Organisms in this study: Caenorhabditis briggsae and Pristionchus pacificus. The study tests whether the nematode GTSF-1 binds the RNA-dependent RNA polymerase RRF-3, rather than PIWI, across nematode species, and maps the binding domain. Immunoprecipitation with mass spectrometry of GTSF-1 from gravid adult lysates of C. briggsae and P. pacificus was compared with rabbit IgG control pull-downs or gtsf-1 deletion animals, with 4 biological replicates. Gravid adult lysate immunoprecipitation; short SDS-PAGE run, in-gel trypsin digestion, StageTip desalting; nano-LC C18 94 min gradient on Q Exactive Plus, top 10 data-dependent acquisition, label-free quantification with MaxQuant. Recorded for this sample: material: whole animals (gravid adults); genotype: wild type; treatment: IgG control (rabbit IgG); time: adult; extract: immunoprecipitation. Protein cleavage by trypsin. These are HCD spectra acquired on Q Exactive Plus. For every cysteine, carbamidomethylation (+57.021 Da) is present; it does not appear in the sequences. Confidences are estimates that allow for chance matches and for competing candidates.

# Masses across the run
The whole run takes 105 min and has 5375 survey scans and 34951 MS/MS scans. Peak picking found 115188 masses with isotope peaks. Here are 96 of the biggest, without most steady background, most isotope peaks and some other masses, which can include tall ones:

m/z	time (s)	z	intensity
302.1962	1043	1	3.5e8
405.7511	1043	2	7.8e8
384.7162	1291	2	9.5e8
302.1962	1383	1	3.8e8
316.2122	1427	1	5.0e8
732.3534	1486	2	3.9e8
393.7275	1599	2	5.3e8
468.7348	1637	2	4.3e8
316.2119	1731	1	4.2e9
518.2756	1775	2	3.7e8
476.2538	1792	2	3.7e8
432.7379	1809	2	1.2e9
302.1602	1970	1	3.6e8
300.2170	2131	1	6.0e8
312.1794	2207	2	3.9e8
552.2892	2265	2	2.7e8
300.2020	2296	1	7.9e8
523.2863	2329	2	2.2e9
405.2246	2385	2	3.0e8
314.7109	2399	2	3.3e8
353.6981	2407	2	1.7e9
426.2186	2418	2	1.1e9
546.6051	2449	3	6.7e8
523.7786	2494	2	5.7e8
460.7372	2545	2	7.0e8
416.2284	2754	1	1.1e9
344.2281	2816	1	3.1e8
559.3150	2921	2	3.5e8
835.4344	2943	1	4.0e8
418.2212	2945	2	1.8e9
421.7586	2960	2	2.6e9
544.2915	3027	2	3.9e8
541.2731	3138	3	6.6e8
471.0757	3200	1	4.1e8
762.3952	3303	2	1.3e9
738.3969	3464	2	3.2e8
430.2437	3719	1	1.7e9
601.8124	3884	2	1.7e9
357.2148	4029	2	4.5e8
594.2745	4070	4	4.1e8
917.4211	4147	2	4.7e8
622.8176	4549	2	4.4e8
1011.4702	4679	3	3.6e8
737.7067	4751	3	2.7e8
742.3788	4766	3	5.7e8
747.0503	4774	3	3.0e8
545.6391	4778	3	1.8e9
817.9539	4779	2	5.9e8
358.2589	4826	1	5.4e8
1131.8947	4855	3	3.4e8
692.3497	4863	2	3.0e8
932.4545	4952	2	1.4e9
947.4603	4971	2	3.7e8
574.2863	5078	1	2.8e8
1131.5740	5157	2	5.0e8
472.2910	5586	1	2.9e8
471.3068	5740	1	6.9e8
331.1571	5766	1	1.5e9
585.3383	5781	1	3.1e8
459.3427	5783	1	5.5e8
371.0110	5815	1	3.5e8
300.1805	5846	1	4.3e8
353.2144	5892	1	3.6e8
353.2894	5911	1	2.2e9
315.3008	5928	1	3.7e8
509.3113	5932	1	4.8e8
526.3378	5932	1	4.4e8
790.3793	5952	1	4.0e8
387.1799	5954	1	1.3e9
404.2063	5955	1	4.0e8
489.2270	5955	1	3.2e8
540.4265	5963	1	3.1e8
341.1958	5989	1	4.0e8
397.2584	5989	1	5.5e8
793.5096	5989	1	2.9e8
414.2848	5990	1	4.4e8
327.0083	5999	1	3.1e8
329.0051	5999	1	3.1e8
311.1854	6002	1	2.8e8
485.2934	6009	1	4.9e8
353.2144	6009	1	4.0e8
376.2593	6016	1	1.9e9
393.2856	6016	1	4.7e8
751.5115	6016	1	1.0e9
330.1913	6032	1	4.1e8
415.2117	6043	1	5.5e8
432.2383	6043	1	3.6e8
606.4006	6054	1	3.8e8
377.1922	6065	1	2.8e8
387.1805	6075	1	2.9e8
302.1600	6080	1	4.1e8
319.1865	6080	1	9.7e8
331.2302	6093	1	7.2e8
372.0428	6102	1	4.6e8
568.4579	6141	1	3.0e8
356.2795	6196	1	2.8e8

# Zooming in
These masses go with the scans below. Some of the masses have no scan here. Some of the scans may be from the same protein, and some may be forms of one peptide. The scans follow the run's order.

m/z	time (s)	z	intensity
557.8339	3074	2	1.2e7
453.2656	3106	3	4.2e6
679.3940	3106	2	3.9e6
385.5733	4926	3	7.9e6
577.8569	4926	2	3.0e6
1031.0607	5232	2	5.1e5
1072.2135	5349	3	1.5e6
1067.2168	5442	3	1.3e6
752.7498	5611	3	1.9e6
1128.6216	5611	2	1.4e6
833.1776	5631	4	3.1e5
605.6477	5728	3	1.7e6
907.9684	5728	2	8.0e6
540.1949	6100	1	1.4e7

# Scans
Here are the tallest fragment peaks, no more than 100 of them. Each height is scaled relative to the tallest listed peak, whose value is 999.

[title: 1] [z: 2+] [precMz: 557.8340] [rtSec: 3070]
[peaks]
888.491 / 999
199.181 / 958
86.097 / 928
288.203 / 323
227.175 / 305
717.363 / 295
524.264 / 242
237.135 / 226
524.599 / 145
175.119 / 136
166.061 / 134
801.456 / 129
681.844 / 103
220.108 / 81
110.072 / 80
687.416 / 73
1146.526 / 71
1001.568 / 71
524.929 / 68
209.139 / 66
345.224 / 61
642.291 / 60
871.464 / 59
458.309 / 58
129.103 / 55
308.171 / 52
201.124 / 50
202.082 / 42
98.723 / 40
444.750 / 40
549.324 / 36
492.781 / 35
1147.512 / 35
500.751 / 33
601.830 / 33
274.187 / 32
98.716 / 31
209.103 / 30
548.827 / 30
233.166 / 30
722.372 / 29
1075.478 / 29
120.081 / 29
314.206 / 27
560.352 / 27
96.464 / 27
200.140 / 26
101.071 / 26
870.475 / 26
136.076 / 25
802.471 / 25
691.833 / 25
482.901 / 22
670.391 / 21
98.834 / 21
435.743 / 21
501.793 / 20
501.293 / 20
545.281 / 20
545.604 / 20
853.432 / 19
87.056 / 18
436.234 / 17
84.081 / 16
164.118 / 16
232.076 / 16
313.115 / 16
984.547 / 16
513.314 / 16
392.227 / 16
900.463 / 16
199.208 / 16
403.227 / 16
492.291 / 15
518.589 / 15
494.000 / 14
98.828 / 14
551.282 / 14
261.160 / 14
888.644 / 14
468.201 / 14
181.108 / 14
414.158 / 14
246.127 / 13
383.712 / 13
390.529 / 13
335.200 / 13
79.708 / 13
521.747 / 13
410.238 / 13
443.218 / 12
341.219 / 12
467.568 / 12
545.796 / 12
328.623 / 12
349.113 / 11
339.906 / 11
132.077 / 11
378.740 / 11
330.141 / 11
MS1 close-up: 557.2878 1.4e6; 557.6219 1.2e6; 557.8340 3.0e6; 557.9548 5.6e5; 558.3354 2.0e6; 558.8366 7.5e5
Peak identities: 175.119 -> y1, 274.187 -> y2, 345.224 -> y3, 458.309 -> y4, 687.416 -> y6, 801.456 -> y7, 888.491 -> y8, 444.750 -> y8^2+, 1001.568 -> y9, 501.293 -> y9^2+, 227.175 -> b2, 314.206 -> b3, 670.391 -> y6-NH3, 392.227 -> y7-H2O^2+, 870.475 -> y8-H2O, 871.464 -> y8-NH3, 435.743 -> y8-H2O^2+, 436.234 -> y8-NH3^2+, 984.547 -> y9-NH3, 492.291 -> y9-H2O^2+, 492.781 -> y9-NH3^2+, 410.238 -> b4-H2O, 199.181 -> a2, 548.827 -> precursor-H2O^2+, 549.324 -> precursor-NH3^2+, 201.124 -> int. IS, 202.082 -> int. SN, 330.141 -> int. SNQ, 86.097 -> Imm-L/I, 87.056 -> Imm-N, 101.071 -> Imm-Q, 501.793 -> y9^2+ M+1
Best hit: IISNQTLAVR
Reliability: secure, 99%
Close rivals: none
Source protein: Let-767 protein (WBGene00275219, A0A2A6BPF0, Pristionchus pacificus)

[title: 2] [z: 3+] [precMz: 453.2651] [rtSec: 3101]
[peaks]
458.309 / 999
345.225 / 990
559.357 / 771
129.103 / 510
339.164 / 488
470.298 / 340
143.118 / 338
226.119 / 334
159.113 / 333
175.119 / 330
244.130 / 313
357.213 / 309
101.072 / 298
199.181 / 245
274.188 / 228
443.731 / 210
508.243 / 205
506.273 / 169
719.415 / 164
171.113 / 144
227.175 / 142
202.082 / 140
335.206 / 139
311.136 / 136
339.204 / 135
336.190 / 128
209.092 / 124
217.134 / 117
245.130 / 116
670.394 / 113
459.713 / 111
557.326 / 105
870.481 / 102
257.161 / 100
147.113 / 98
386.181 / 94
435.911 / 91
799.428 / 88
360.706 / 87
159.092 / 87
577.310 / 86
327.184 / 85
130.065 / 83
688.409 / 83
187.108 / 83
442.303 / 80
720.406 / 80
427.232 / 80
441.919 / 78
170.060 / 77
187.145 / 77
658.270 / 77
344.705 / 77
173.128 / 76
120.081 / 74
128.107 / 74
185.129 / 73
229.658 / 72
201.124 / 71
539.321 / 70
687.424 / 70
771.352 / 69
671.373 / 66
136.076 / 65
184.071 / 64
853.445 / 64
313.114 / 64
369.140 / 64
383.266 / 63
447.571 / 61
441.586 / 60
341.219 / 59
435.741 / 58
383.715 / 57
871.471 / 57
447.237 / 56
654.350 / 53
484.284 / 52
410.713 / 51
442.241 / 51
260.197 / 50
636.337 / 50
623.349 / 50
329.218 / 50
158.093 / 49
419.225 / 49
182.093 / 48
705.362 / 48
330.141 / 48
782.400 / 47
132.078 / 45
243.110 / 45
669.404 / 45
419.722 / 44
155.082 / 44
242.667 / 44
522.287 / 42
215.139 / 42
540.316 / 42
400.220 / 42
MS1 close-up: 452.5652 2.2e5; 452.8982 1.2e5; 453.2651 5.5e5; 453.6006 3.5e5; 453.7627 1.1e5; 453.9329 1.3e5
Relative to scan 1, the neutral mass is about 243.12 Da heavier. The peaks in common include that scan's y1, y2, y3 and y4. Moved by the same mass: scan 1's b2 to 470.298 (b4 here), b3 to 557.326 (b5 here).
Peak identities: 175.119 -> y1, 274.188 -> y2, 345.225 -> y3, 458.309 -> y4, 229.658 -> y4^2+, 559.357 -> y5, 244.130 -> b2, 357.213 -> b3, 470.298 -> b4, 557.326 -> b5, 671.373 -> b6, 336.190 -> b6^2+, 799.428 -> b7, 400.220 -> b7^2+, 158.093 -> y1-NH3, 257.161 -> y2-NH3, 669.404 -> y6-H2O, 670.394 -> y6-NH3, 335.206 -> y6-H2O^2+, 870.481 -> y8-H2O, 871.471 -> y8-NH3, 435.741 -> y8-H2O^2+, 226.119 -> b2-H2O, 339.204 -> b3-H2O, 539.321 -> b5-H2O, 654.350 -> b6-NH3, 327.184 -> b6-H2O^2+, 782.400 -> b7-NH3, 329.218 -> a3, 442.303 -> a4, 143.118 -> int. AV-CO, 171.113 -> int. AV, 173.128 -> int. IS-CO, 184.071 -> int. SN-H2O, 185.129 -> int. LA, 187.145 -> int. TL-CO, 199.181 -> int. II-CO, 201.124 -> int. IS, 202.082 -> int. SN, 215.139 -> int. TL, 227.175 -> int. II, 243.110 -> int. NQ, 330.141 -> int. SNQ, 101.072 -> Imm-Q
Best hit: DKIISNQTLAVR
Reliability: secure, 99%
Close rivals: none
Source protein: Let-767 protein (WBGene00275219, A0A2A6BPF0, Pristionchus pacificus)

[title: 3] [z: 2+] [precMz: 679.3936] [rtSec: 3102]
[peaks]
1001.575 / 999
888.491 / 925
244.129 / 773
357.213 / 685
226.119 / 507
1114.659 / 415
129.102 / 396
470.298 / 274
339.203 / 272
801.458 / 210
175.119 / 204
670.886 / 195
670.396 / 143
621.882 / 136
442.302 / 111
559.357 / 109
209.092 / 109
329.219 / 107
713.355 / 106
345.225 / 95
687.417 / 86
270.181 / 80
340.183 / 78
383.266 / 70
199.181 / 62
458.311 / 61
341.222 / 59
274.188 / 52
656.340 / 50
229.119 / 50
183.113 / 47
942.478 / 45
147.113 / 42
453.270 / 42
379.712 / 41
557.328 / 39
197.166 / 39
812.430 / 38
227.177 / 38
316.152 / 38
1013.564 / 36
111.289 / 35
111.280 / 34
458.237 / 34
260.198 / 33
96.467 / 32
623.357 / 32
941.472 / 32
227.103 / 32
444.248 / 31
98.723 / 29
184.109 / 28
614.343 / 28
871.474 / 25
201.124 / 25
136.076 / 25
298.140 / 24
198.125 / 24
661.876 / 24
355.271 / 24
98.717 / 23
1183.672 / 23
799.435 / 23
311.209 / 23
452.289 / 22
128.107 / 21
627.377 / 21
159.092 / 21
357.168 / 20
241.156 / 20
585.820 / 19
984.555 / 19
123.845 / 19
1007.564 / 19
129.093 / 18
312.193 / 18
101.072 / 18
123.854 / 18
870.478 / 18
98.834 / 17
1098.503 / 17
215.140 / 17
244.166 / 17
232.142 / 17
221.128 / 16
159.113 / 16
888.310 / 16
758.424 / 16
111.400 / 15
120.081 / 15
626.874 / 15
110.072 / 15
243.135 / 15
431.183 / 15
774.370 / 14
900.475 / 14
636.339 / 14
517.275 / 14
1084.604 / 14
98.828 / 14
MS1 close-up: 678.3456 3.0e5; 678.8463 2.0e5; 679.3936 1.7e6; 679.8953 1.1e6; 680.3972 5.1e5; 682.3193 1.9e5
Same neutral mass as scan 2, at another charge and at about the same time. Shared peaks include that scan's b4, b5, b7, y1, y2, y3, y4 and y5.
Peak identities: 175.119 -> y1, 274.188 -> y2, 345.225 -> y3, 458.311 -> y4, 559.357 -> y5, 687.417 -> y6, 801.458 -> y7, 888.491 -> y8, 1001.575 -> y9, 1114.659 -> y10, 621.882 -> y11^2+, 244.129 -> b2, 357.213 -> b3, 470.298 -> b4, 557.328 -> b5, 799.435 -> b7, 900.475 -> b8, 1013.564 -> b9, 1084.604 -> b10, 1183.672 -> b11, 870.478 -> y8-H2O, 984.555 -> y9-NH3, 226.119 -> b2-H2O, 227.103 -> b2-NH3, 339.203 -> b3-H2O, 452.289 -> b4-H2O, 453.270 -> b4-NH3, 329.219 -> a3, 442.302 -> a4, 670.396 -> precursor-H2O^2+, 670.886 -> precursor-NH3^2+, 183.113 -> int. IS-H2O, 199.181 -> int. II-CO, 201.124 -> int. IS, 215.140 -> int. TL, 227.177 -> int. II, 355.271 -> int. KII, 101.072 -> Imm-Q
Best hit: DKIISNQTLAVR
Reliability: secure, 99%
Close rivals: none
Source protein: Let-767 protein (WBGene00275219, A0A2A6BPF0, Pristionchus pacificus)

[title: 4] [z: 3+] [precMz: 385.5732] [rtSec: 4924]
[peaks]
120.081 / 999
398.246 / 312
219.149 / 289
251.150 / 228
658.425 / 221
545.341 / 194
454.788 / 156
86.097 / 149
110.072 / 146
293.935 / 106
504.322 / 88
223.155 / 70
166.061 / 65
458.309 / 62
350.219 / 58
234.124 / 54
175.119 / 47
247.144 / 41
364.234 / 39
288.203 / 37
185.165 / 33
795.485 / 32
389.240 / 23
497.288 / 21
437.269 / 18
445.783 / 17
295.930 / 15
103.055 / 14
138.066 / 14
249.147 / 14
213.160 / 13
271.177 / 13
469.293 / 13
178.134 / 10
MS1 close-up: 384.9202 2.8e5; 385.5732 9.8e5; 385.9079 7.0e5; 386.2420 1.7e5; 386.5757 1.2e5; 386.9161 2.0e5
Peak identities: 175.119 -> y1, 288.203 -> y2, 458.309 -> y4, 545.341 -> y5, 658.425 -> y6, 795.485 -> y7, 398.246 -> y7^2+, 454.788 -> y8^2+, 504.322 -> y9^2+, 247.144 -> b2, 497.288 -> b4, 249.147 -> b4^2+, 271.177 -> y2-NH3, 389.240 -> y7-H2O^2+, 445.783 -> y8-H2O^2+, 219.149 -> a2, 469.293 -> a4, 185.165 -> int. VL-CO, 213.160 -> int. VL, 223.155 -> int. LH-CO, 251.150 -> int. LH, 350.219 -> int. VLH, 364.234 -> int. LHL, 86.097 -> Imm-L/I, 110.072 -> Imm-H, 120.081 -> Imm-F
Best hit: FVLHLSGILR
Reliability: secure, 99%
Close rivals: none
Source protein: Let-767 protein (WBGene00275219, A0A2A6BPF0, Pristionchus pacificus)

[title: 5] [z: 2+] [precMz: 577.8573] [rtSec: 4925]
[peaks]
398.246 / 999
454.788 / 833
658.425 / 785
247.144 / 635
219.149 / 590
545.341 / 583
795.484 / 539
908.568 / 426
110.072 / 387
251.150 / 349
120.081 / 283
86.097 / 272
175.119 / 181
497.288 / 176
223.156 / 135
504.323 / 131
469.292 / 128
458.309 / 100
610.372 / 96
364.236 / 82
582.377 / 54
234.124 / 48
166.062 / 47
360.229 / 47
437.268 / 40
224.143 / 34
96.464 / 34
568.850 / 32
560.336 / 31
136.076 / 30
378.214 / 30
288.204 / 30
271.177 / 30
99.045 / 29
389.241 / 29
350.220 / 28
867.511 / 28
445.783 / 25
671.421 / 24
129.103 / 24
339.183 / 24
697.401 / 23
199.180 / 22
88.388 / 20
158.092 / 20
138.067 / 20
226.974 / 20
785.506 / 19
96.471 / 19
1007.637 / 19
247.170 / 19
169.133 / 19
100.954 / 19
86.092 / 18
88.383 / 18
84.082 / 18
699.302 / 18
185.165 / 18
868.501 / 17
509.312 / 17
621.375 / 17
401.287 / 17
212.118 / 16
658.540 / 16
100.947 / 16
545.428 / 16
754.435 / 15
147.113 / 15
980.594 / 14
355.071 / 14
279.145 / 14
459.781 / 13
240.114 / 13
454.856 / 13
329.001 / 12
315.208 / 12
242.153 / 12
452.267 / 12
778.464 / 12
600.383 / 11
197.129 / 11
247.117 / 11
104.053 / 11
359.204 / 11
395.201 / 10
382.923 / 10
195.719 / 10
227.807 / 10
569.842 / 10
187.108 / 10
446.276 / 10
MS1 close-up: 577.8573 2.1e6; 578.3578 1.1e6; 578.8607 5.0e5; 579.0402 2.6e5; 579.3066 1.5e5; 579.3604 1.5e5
The same neutral mass as scan 4, in a different charge state and at about the same time. Shared peaks include scan 4's y2, y4, y5, y6, y7, y7^2+, y8^2+ and y9^2+.
Peak identities: 175.119 -> y1, 288.204 -> y2, 401.287 -> y3, 458.309 -> y4, 545.341 -> y5, 658.425 -> y6, 795.484 -> y7, 398.246 -> y7^2+, 908.568 -> y8, 454.788 -> y8^2+, 1007.637 -> y9, 504.323 -> y9^2+, 247.144 -> b2, 360.229 -> b3, 497.288 -> b4, 610.372 -> b5, 697.401 -> b6, 867.511 -> b8, 980.594 -> b9, 158.092 -> y1-NH3, 271.177 -> y2-NH3, 778.464 -> y7-NH3, 389.241 -> y7-H2O^2+, 445.783 -> y8-H2O^2+, 446.276 -> y8-NH3^2+, 219.149 -> a2, 469.292 -> a4, 582.377 -> a5, 568.850 -> precursor-H2O^2+, 223.156 -> int. LH-CO, 251.150 -> int. LH, 350.220 -> int. VLH, 364.236 -> int. LHL, 395.201 -> int. HLSG, 86.097 -> Imm-L/I, 110.072 -> Imm-H, 120.081 -> Imm-F
Best hit: FVLHLSGILR
Reliability: secure, 99%
Close rivals: none
Source protein: Let-767 protein (WBGene00275219, A0A2A6BPF0, Pristionchus pacificus)

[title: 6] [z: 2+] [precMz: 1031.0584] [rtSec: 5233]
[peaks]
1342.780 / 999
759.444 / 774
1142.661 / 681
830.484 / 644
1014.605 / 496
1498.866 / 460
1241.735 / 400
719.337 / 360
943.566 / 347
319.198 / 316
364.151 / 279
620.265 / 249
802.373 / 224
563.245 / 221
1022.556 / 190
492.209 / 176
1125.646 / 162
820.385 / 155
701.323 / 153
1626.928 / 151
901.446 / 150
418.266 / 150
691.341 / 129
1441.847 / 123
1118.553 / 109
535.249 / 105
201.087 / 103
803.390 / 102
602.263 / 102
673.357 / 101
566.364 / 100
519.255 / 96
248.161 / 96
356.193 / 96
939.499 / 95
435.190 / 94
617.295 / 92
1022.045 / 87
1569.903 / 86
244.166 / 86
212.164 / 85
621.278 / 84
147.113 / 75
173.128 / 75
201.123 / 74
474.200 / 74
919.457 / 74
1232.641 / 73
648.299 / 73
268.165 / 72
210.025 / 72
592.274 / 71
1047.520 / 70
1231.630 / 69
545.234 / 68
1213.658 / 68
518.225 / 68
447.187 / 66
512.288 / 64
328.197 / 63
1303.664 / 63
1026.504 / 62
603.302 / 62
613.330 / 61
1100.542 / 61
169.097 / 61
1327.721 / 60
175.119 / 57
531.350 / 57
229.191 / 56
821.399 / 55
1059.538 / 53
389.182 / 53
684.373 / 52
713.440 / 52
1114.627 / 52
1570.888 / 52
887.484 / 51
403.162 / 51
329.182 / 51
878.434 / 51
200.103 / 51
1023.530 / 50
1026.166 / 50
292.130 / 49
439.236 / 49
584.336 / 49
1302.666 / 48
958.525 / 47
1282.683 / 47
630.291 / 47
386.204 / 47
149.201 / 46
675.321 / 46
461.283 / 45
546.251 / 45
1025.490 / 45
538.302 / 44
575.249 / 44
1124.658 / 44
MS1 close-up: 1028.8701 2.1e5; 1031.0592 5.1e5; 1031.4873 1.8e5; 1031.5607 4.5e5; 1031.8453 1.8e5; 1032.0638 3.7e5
Peak identities: 147.113 -> y1, 248.161 -> y2, 319.198 -> y3, 418.266 -> y4, 531.350 -> y5, 759.444 -> y7, 830.484 -> y8, 943.566 -> y9, 1014.605 -> y10, 1142.661 -> y11, 1241.735 -> y12, 1342.780 -> y13, 1441.847 -> y14, 1498.866 -> y15, 1569.903 -> y16, 1626.928 -> y17, 201.087 -> b2, 364.151 -> b3, 435.190 -> b4, 492.209 -> b5, 563.245 -> b6, 620.265 -> b7, 719.337 -> b8, 820.385 -> b9, 919.457 -> b10, 1047.520 -> b11, 1118.553 -> b12, 1231.630 -> b13, 1302.666 -> b14, 1124.658 -> y11-H2O, 1125.646 -> y11-NH3, 474.200 -> b5-H2O, 545.234 -> b6-H2O, 602.263 -> b7-H2O, 701.323 -> b8-H2O, 802.373 -> b9-H2O, 901.446 -> b10-H2O, 1100.542 -> b12-H2O, 535.249 -> a6, 592.274 -> a7, 691.341 -> a8, 1022.045 -> precursor-H2O^2+, 169.097 -> int. AP, 173.128 -> int. VT-CO, 200.103 -> int. QA, 201.123 -> int. VT, 292.130 -> int. YAG, 329.182 -> int. TVQ, 512.288 -> int. PMLVA, 1232.641 -> b13 M+1, 1303.664 -> b14 M+1
Best hit: AEYAGAGVTVQAIAPMLVATK
Reliability: secure, 99%
Close rivals: none
Source protein: Let-767 protein (WBGene00275219, A0A2A6BPF0, Pristionchus pacificus)

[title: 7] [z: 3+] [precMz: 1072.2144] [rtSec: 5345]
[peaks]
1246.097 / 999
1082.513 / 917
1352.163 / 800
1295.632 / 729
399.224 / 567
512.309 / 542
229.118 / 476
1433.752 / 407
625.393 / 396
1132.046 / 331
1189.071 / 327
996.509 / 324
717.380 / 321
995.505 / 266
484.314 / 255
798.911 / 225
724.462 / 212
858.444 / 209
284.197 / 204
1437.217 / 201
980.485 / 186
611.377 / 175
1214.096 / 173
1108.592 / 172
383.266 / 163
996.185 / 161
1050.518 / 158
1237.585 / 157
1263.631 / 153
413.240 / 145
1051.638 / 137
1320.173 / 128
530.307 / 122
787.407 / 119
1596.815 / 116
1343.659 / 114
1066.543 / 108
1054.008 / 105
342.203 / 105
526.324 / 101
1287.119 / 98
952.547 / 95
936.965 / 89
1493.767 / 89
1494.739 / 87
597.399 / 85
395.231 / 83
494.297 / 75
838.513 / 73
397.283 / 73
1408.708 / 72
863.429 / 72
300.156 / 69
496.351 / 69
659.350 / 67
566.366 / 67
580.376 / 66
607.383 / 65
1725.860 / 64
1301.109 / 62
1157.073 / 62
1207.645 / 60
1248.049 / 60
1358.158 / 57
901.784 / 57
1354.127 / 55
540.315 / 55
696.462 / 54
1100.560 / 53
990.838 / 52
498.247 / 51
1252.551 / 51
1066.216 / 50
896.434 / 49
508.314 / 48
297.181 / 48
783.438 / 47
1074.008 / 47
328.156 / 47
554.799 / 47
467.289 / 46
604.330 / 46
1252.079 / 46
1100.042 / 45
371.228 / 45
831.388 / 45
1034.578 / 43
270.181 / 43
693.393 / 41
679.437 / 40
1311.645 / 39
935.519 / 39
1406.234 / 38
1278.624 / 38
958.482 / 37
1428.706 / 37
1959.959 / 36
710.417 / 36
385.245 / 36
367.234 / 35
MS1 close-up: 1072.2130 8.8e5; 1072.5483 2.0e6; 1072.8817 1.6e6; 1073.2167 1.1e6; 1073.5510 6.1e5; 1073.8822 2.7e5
Peak identities: 530.307 -> y5, 659.350 -> y6, 787.407 -> y7, 858.444 -> y8, 995.505 -> y9, 1108.592 -> y10, 554.799 -> y10^2+, 1207.645 -> y11, 604.330 -> y11^2+, 1433.752 -> y13, 717.380 -> y13^2+, 1596.815 -> y14, 798.911 -> y14^2+, 1725.860 -> y15, 863.429 -> y15^2+, 936.965 -> y16^2+, 1959.959 -> y17, 980.485 -> y17^2+, 1054.008 -> y18^2+, 1082.513 -> y19^2+, 1132.046 -> y20^2+, 1189.071 -> y21^2+, 1246.097 -> y22^2+, 1295.632 -> y23^2+, 1352.163 -> y24^2+, 1408.708 -> y25^2+, 1437.217 -> y26^2+, 958.482 -> y26^3+, 1493.767 -> y27^2+, 229.118 -> b2, 342.203 -> b3, 399.224 -> b4, 512.309 -> b5, 625.393 -> b6, 724.462 -> b7, 838.513 -> b8, 952.547 -> b9, 1050.518 -> y19-CH4SO^2+, 1074.008 -> y19-NH3^2+, 1100.042 -> y20-CH4SO^2+, 1157.073 -> y21-CH4SO^2+, 1214.096 -> y22-CH4SO^2+, 1237.585 -> y22-NH3^2+, 1263.631 -> y23-CH4SO^2+, 1287.119 -> y23-NH3^2+, 1320.173 -> y24-CH4SO^2+, 1343.659 -> y24-NH3^2+, 1428.706 -> y26-NH3^2+, 494.297 -> b5-H2O, 607.383 -> b6-H2O, 935.519 -> b9-NH3, 371.228 -> a4, 484.314 -> a5, 597.399 -> a6, 696.462 -> a7, 1066.216 -> precursor-H2O^3+, 1066.543 -> precursor-NH3^3+, 284.197 -> int. IGI, 300.156 -> int. EIG, 383.266 -> int. GILV, 397.283 -> int. IGIL, 413.240 -> int. EIGI, 996.509 -> y9 M+1
Best hit: VEIGILVNNVGM[+15.9949]SFEYPEVLHAQEGGLQR
Reliability: secure, 99%
Close rivals: none
Source protein: Let-767 protein (WBGene00275219, A0A2A6BPF0, Pristionchus pacificus)

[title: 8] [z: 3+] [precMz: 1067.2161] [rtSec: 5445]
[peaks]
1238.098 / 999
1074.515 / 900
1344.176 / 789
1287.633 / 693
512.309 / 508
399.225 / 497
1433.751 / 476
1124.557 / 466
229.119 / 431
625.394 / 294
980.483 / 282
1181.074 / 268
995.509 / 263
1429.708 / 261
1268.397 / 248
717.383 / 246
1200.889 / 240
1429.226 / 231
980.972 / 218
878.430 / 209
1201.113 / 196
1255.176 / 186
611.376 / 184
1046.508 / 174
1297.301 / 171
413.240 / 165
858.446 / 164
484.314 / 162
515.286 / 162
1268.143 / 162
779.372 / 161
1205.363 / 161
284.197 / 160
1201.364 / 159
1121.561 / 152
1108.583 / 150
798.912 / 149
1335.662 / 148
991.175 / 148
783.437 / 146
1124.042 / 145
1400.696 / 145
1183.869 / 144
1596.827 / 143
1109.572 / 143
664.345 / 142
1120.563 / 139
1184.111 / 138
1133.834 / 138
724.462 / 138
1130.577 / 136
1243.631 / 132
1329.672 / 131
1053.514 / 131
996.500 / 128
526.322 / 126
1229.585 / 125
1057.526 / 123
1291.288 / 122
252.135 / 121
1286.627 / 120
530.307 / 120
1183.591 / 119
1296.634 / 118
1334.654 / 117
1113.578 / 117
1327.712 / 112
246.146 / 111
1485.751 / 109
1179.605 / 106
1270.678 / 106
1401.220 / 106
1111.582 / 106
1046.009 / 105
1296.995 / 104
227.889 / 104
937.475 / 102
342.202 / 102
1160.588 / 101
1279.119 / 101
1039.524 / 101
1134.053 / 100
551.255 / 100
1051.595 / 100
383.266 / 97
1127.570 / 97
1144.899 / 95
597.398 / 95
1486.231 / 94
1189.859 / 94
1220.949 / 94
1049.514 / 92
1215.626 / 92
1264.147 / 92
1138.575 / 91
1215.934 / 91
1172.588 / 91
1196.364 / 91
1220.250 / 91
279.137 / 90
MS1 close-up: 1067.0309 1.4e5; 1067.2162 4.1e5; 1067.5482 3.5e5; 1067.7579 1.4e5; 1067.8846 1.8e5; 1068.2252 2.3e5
Peak identities: 530.307 -> y5, 858.446 -> y8, 995.509 -> y9, 1108.583 -> y10, 1433.751 -> y13, 717.383 -> y13^2+, 1596.827 -> y14, 798.912 -> y14^2+, 980.483 -> y17^2+, 1046.009 -> y18^2+, 1074.515 -> y19^2+, 1124.042 -> y20^2+, 1181.074 -> y21^2+, 1238.098 -> y22^2+, 1287.633 -> y23^2+, 1344.176 -> y24^2+, 1400.696 -> y25^2+, 1429.226 -> y26^2+, 1485.751 -> y27^2+, 229.119 -> b2, 342.202 -> b3, 399.225 -> b4, 512.309 -> b5, 625.394 -> b6, 724.462 -> b7, 1229.585 -> y22-NH3^2+, 1279.119 -> y23-NH3^2+, 1335.662 -> y24-NH3^2+, 484.314 -> a5, 597.398 -> a6, 284.197 -> int. IGI, 383.266 -> int. GILV, 413.240 -> int. EIGI, 1046.508 -> y18^2+ M+1
Best hit: VEIGILVNNVGMSFEYPEVLHAQEGGLQR via the M+1 peak
Reliability: secure, 99%
Close rivals: none
Source protein: Let-767 protein (WBGene00275219, A0A2A6BPF0, Pristionchus pacificus)

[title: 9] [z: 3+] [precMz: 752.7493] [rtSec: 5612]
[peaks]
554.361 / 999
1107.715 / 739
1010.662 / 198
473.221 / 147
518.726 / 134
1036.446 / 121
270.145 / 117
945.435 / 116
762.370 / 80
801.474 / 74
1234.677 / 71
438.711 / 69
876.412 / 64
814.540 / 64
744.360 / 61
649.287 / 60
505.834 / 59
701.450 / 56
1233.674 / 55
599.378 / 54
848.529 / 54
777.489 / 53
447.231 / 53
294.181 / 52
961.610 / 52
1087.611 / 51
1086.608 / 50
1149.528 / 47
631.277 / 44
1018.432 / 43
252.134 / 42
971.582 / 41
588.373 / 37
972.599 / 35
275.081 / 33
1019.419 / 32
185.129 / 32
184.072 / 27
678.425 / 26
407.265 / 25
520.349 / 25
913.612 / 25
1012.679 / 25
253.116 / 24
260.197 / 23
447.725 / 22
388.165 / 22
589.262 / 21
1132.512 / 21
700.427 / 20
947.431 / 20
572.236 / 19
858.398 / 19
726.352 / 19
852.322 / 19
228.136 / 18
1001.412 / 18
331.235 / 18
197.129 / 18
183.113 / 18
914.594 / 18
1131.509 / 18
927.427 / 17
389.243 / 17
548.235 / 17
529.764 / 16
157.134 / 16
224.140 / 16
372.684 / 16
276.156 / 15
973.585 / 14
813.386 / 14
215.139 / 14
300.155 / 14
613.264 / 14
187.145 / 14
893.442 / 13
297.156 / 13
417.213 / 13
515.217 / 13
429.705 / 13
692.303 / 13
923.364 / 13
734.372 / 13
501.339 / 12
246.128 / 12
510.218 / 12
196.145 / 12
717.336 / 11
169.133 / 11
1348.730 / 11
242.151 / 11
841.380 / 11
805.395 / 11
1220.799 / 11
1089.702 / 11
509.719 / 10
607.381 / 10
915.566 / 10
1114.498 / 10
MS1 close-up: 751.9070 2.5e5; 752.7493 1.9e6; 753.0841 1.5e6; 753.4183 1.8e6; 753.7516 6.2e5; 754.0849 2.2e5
Peak identities: 260.197 -> y2, 331.235 -> y3, 501.339 -> y5, 588.373 -> y6, 701.450 -> y7, 814.540 -> y8, 913.612 -> y9, 1010.662 -> y10, 505.834 -> y10^2+, 1107.715 -> y11, 554.361 -> y11^2+, 1220.799 -> y12, 185.129 -> b2, 300.155 -> b3, 548.235 -> b5, 649.287 -> b6, 762.370 -> b7, 876.412 -> b8, 1036.446 -> b9, 1149.528 -> b10, 1089.702 -> y11-H2O, 631.277 -> b6-H2O, 744.360 -> b7-H2O, 858.398 -> b8-H2O, 1018.432 -> b9-H2O, 1019.419 -> b9-NH3, 1131.509 -> b10-H2O, 1132.512 -> b10-NH3, 157.134 -> a2, 734.372 -> a7, 169.133 -> int. PV-CO, 187.145 -> int. TI-CO, 197.129 -> int. PV, 215.139 -> int. TI, 228.136 -> int. IN, 242.151 -> int. AVA, 275.081 -> int. NC, 294.181 -> int. PPV, 388.165 -> int. INC, 407.265 -> int. LPPV, 520.349 -> int. PPVLL, 607.381 -> int. PPVLLS
Best hit: LADM[+15.9949]TTINCLPPVLLSAVALK
Reliability: secure, 99%
Close rivals: none
Source protein: Let-767 protein (WBGene00275219, A0A2A6BPF0, Pristionchus pacificus)

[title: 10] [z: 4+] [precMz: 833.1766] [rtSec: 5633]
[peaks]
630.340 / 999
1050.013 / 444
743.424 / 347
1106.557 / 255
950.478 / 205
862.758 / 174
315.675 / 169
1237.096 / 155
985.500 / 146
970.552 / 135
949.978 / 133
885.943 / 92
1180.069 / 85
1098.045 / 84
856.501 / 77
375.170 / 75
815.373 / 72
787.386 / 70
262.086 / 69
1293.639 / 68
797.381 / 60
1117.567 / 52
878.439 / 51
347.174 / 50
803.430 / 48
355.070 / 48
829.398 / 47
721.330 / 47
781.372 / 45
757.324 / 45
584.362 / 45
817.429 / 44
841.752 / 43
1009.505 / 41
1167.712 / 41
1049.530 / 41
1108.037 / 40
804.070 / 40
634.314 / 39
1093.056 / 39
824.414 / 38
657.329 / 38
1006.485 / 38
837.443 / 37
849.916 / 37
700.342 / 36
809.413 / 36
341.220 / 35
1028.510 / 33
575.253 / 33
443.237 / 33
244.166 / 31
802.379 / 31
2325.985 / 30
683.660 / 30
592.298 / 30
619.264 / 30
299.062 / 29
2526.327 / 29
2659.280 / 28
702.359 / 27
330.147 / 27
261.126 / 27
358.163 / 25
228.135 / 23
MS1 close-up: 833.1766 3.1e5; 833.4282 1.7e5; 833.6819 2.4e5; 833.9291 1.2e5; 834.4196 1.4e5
Peak identities: 630.340 -> y5, 315.675 -> y5^2+, 743.424 -> y6, 856.501 -> y7, 970.552 -> y8, 837.443 -> b8, 829.398 -> b15^2+, 885.943 -> b16^2+, 949.978 -> b17^2+, 985.500 -> b18^2+, 657.329 -> b18^3+, 1050.013 -> b19^2+, 700.342 -> b19^3+, 1106.557 -> b20^2+, 1180.069 -> b21^2+, 1237.096 -> b22^2+, 1293.639 -> b23^2+, 862.758 -> b23^3+, 1098.045 -> b20-NH3^2+, 228.135 -> int. NL, 261.126 -> int. IM[+15.9949], 262.086 -> int. M[+15.9949]N, 341.220 -> int. NLL, 375.170 -> int. IM[+15.9949]N, 950.478 -> b17^2+ M+1
Best hit: TVGLVHETTGYFSHQIQAEIM[+15.9949]NLLPQMVR via the M+1 peak
Reliability: probable, 90%
Close rivals: none
Source protein: Let-767 protein (WBGene00275219, A0A2A6BPF0, Pristionchus pacificus)

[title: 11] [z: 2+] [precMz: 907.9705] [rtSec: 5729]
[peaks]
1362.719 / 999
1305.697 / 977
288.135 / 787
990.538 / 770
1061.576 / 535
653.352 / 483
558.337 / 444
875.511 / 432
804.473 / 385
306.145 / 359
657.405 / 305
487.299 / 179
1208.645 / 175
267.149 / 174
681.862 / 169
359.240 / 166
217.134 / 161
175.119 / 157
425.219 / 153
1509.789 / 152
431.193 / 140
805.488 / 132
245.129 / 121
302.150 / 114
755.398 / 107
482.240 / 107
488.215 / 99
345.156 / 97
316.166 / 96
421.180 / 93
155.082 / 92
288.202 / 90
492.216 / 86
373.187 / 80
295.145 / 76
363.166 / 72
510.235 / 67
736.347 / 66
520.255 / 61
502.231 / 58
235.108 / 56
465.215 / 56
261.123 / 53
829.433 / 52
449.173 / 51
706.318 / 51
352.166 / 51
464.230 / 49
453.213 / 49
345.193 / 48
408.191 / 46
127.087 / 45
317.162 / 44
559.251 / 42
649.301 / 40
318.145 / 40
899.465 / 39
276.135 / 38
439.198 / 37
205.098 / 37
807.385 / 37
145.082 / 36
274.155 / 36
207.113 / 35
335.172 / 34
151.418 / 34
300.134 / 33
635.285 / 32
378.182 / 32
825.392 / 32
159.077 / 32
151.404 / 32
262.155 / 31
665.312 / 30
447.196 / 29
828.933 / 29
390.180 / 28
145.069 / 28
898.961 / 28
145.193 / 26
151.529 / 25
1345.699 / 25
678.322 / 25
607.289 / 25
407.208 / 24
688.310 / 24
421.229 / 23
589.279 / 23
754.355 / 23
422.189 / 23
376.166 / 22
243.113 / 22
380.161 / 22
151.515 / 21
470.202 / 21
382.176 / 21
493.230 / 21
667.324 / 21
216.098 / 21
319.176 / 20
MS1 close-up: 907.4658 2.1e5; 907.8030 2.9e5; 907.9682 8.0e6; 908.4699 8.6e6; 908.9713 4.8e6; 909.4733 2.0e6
Peak identities: 175.119 -> y1, 288.202 -> y2, 359.240 -> y3, 487.299 -> y4, 558.337 -> y5, 657.405 -> y6, 804.473 -> y7, 875.511 -> y8, 990.538 -> y9, 1061.576 -> y10, 1208.645 -> y11, 1305.697 -> y12, 653.352 -> y12^2+, 1362.719 -> y13, 681.862 -> y13^2+, 1509.789 -> y14, 755.398 -> y14^2+, 828.933 -> y15^2+, 159.077 -> b2, 306.145 -> b3, 453.213 -> b4, 510.235 -> b5, 607.289 -> b6, 754.355 -> b7, 825.392 -> b8, 1345.699 -> y13-NH3, 288.135 -> b3-H2O, 589.279 -> b6-H2O, 736.347 -> b7-H2O, 807.385 -> b8-H2O, 425.219 -> a4, 482.240 -> a5, 898.961 -> precursor-H2O^2+, 127.087 -> int. GP-CO, 155.082 -> int. GP, 205.098 -> int. FG, 207.113 -> int. SF-CO, 217.134 -> int. PF-CO, 235.108 -> int. SF, 245.129 -> int. PF, 267.149 -> int. FF-CO, 295.145 -> int. FF, 302.150 -> int. FGP, 316.166 -> int. PFA, 352.166 -> int. FFG, 373.187 -> int. GPFA, 382.176 -> int. SFF, 431.193 -> int. PFAD, 439.198 -> int. SFFG, 502.231 -> int. PFADA, 649.301 -> int. PFADAF, 829.433 -> y15^2+ M+1, 899.465 -> precursor-H2O^2+ M+1
Best hit: ASFFGPFADAFVAQALR
Reliability: secure, 99%
Close rivals: none
Source protein: Let-767 protein (WBGene00275219, A0A2A6BPF0, Pristionchus pacificus)

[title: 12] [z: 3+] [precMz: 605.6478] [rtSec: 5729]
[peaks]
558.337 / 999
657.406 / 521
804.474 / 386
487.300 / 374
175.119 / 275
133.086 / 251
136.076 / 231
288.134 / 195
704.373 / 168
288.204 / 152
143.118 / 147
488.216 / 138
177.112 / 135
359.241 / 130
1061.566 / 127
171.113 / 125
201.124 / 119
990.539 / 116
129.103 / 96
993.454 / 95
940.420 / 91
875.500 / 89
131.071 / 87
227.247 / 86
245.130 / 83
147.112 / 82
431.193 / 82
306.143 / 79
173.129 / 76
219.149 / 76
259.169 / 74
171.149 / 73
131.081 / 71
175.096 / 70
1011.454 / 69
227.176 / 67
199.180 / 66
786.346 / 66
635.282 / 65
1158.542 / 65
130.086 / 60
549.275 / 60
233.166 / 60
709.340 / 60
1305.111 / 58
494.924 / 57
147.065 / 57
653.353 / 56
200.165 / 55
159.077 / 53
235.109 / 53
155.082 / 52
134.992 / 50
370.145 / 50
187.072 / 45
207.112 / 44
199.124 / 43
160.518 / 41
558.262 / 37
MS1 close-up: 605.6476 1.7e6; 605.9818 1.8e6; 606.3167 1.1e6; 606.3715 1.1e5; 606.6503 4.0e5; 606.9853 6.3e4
The same neutral mass as scan 11, at another charge and at about the same time. The peaks in common include that scan's y3, y4, y5, y6, y7, y9, y10 and y12^2+.
Peak identities: 175.119 -> y1, 288.204 -> y2, 359.241 -> y3, 487.300 -> y4, 558.337 -> y5, 657.406 -> y6, 804.474 -> y7, 990.539 -> y9, 1061.566 -> y10, 653.353 -> y12^2+, 159.077 -> b2, 306.143 -> b3, 940.420 -> b9, 1011.454 -> b10, 288.134 -> b3-H2O, 993.454 -> b10-H2O, 131.081 -> a2, 143.118 -> int. VA-CO, 155.082 -> int. GP, 171.113 -> int. VA, 187.072 -> int. AD, 207.112 -> int. SF-CO, 235.109 -> int. SF, 245.130 -> int. PF, 431.193 -> int. PFAD
Best hit: ASFFGPFADAFVAQALR
Reliability: secure, 99%
Close rivals: none
Source protein: Let-767 protein (WBGene00275219, A0A2A6BPF0, Pristionchus pacificus)

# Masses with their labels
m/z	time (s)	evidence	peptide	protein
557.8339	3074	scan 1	IISNQTLAVR	Let-767 protein (A0A2A6BPF0)
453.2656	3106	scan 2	DKIISNQTLAVR	Let-767 protein (A0A2A6BPF0)
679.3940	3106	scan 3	DKIISNQTLAVR	Let-767 protein (A0A2A6BPF0)
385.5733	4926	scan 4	FVLHLSGILR	Let-767 protein (A0A2A6BPF0)
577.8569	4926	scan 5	FVLHLSGILR	Let-767 protein (A0A2A6BPF0)
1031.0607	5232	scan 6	AEYAGAGVTVQAIAPMLVATK	Let-767 protein (A0A2A6BPF0)
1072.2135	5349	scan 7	VEIGILVNNVGM[+15.9949]SFEYPEVLHAQEGGLQR	Let-767 protein (A0A2A6BPF0)
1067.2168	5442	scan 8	VEIGILVNNVGMSFEYPEVLHAQEGGLQR via the M+1 peak	Let-767 protein (A0A2A6BPF0)
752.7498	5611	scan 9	LADM[+15.9949]TTINCLPPVLLSAVALK	Let-767 protein (A0A2A6BPF0)
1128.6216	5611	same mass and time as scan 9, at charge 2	LADM[+15.9949]TTINCLPPVLLSAVALK	Let-767 protein (A0A2A6BPF0)
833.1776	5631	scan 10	TVGLVHETTGYFSHQIQAEIM[+15.9949]NLLPQMVR via the M+1 peak	Let-767 protein (A0A2A6BPF0)
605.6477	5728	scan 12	ASFFGPFADAFVAQALR	Let-767 protein (A0A2A6BPF0)
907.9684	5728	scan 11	ASFFGPFADAFVAQALR	Let-767 protein (A0A2A6BPF0)
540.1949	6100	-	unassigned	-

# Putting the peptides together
- Scans 1, 2, 3, 4, 5, 6, 7, 8, 9, 10, 11 and 12: 8 peptides of Let-767 protein (WBGene00275219, A0A2A6BPF0, Pristionchus pacificus). These scans cover residues 125-174, 208-238 and 245-302 of its 313 residues.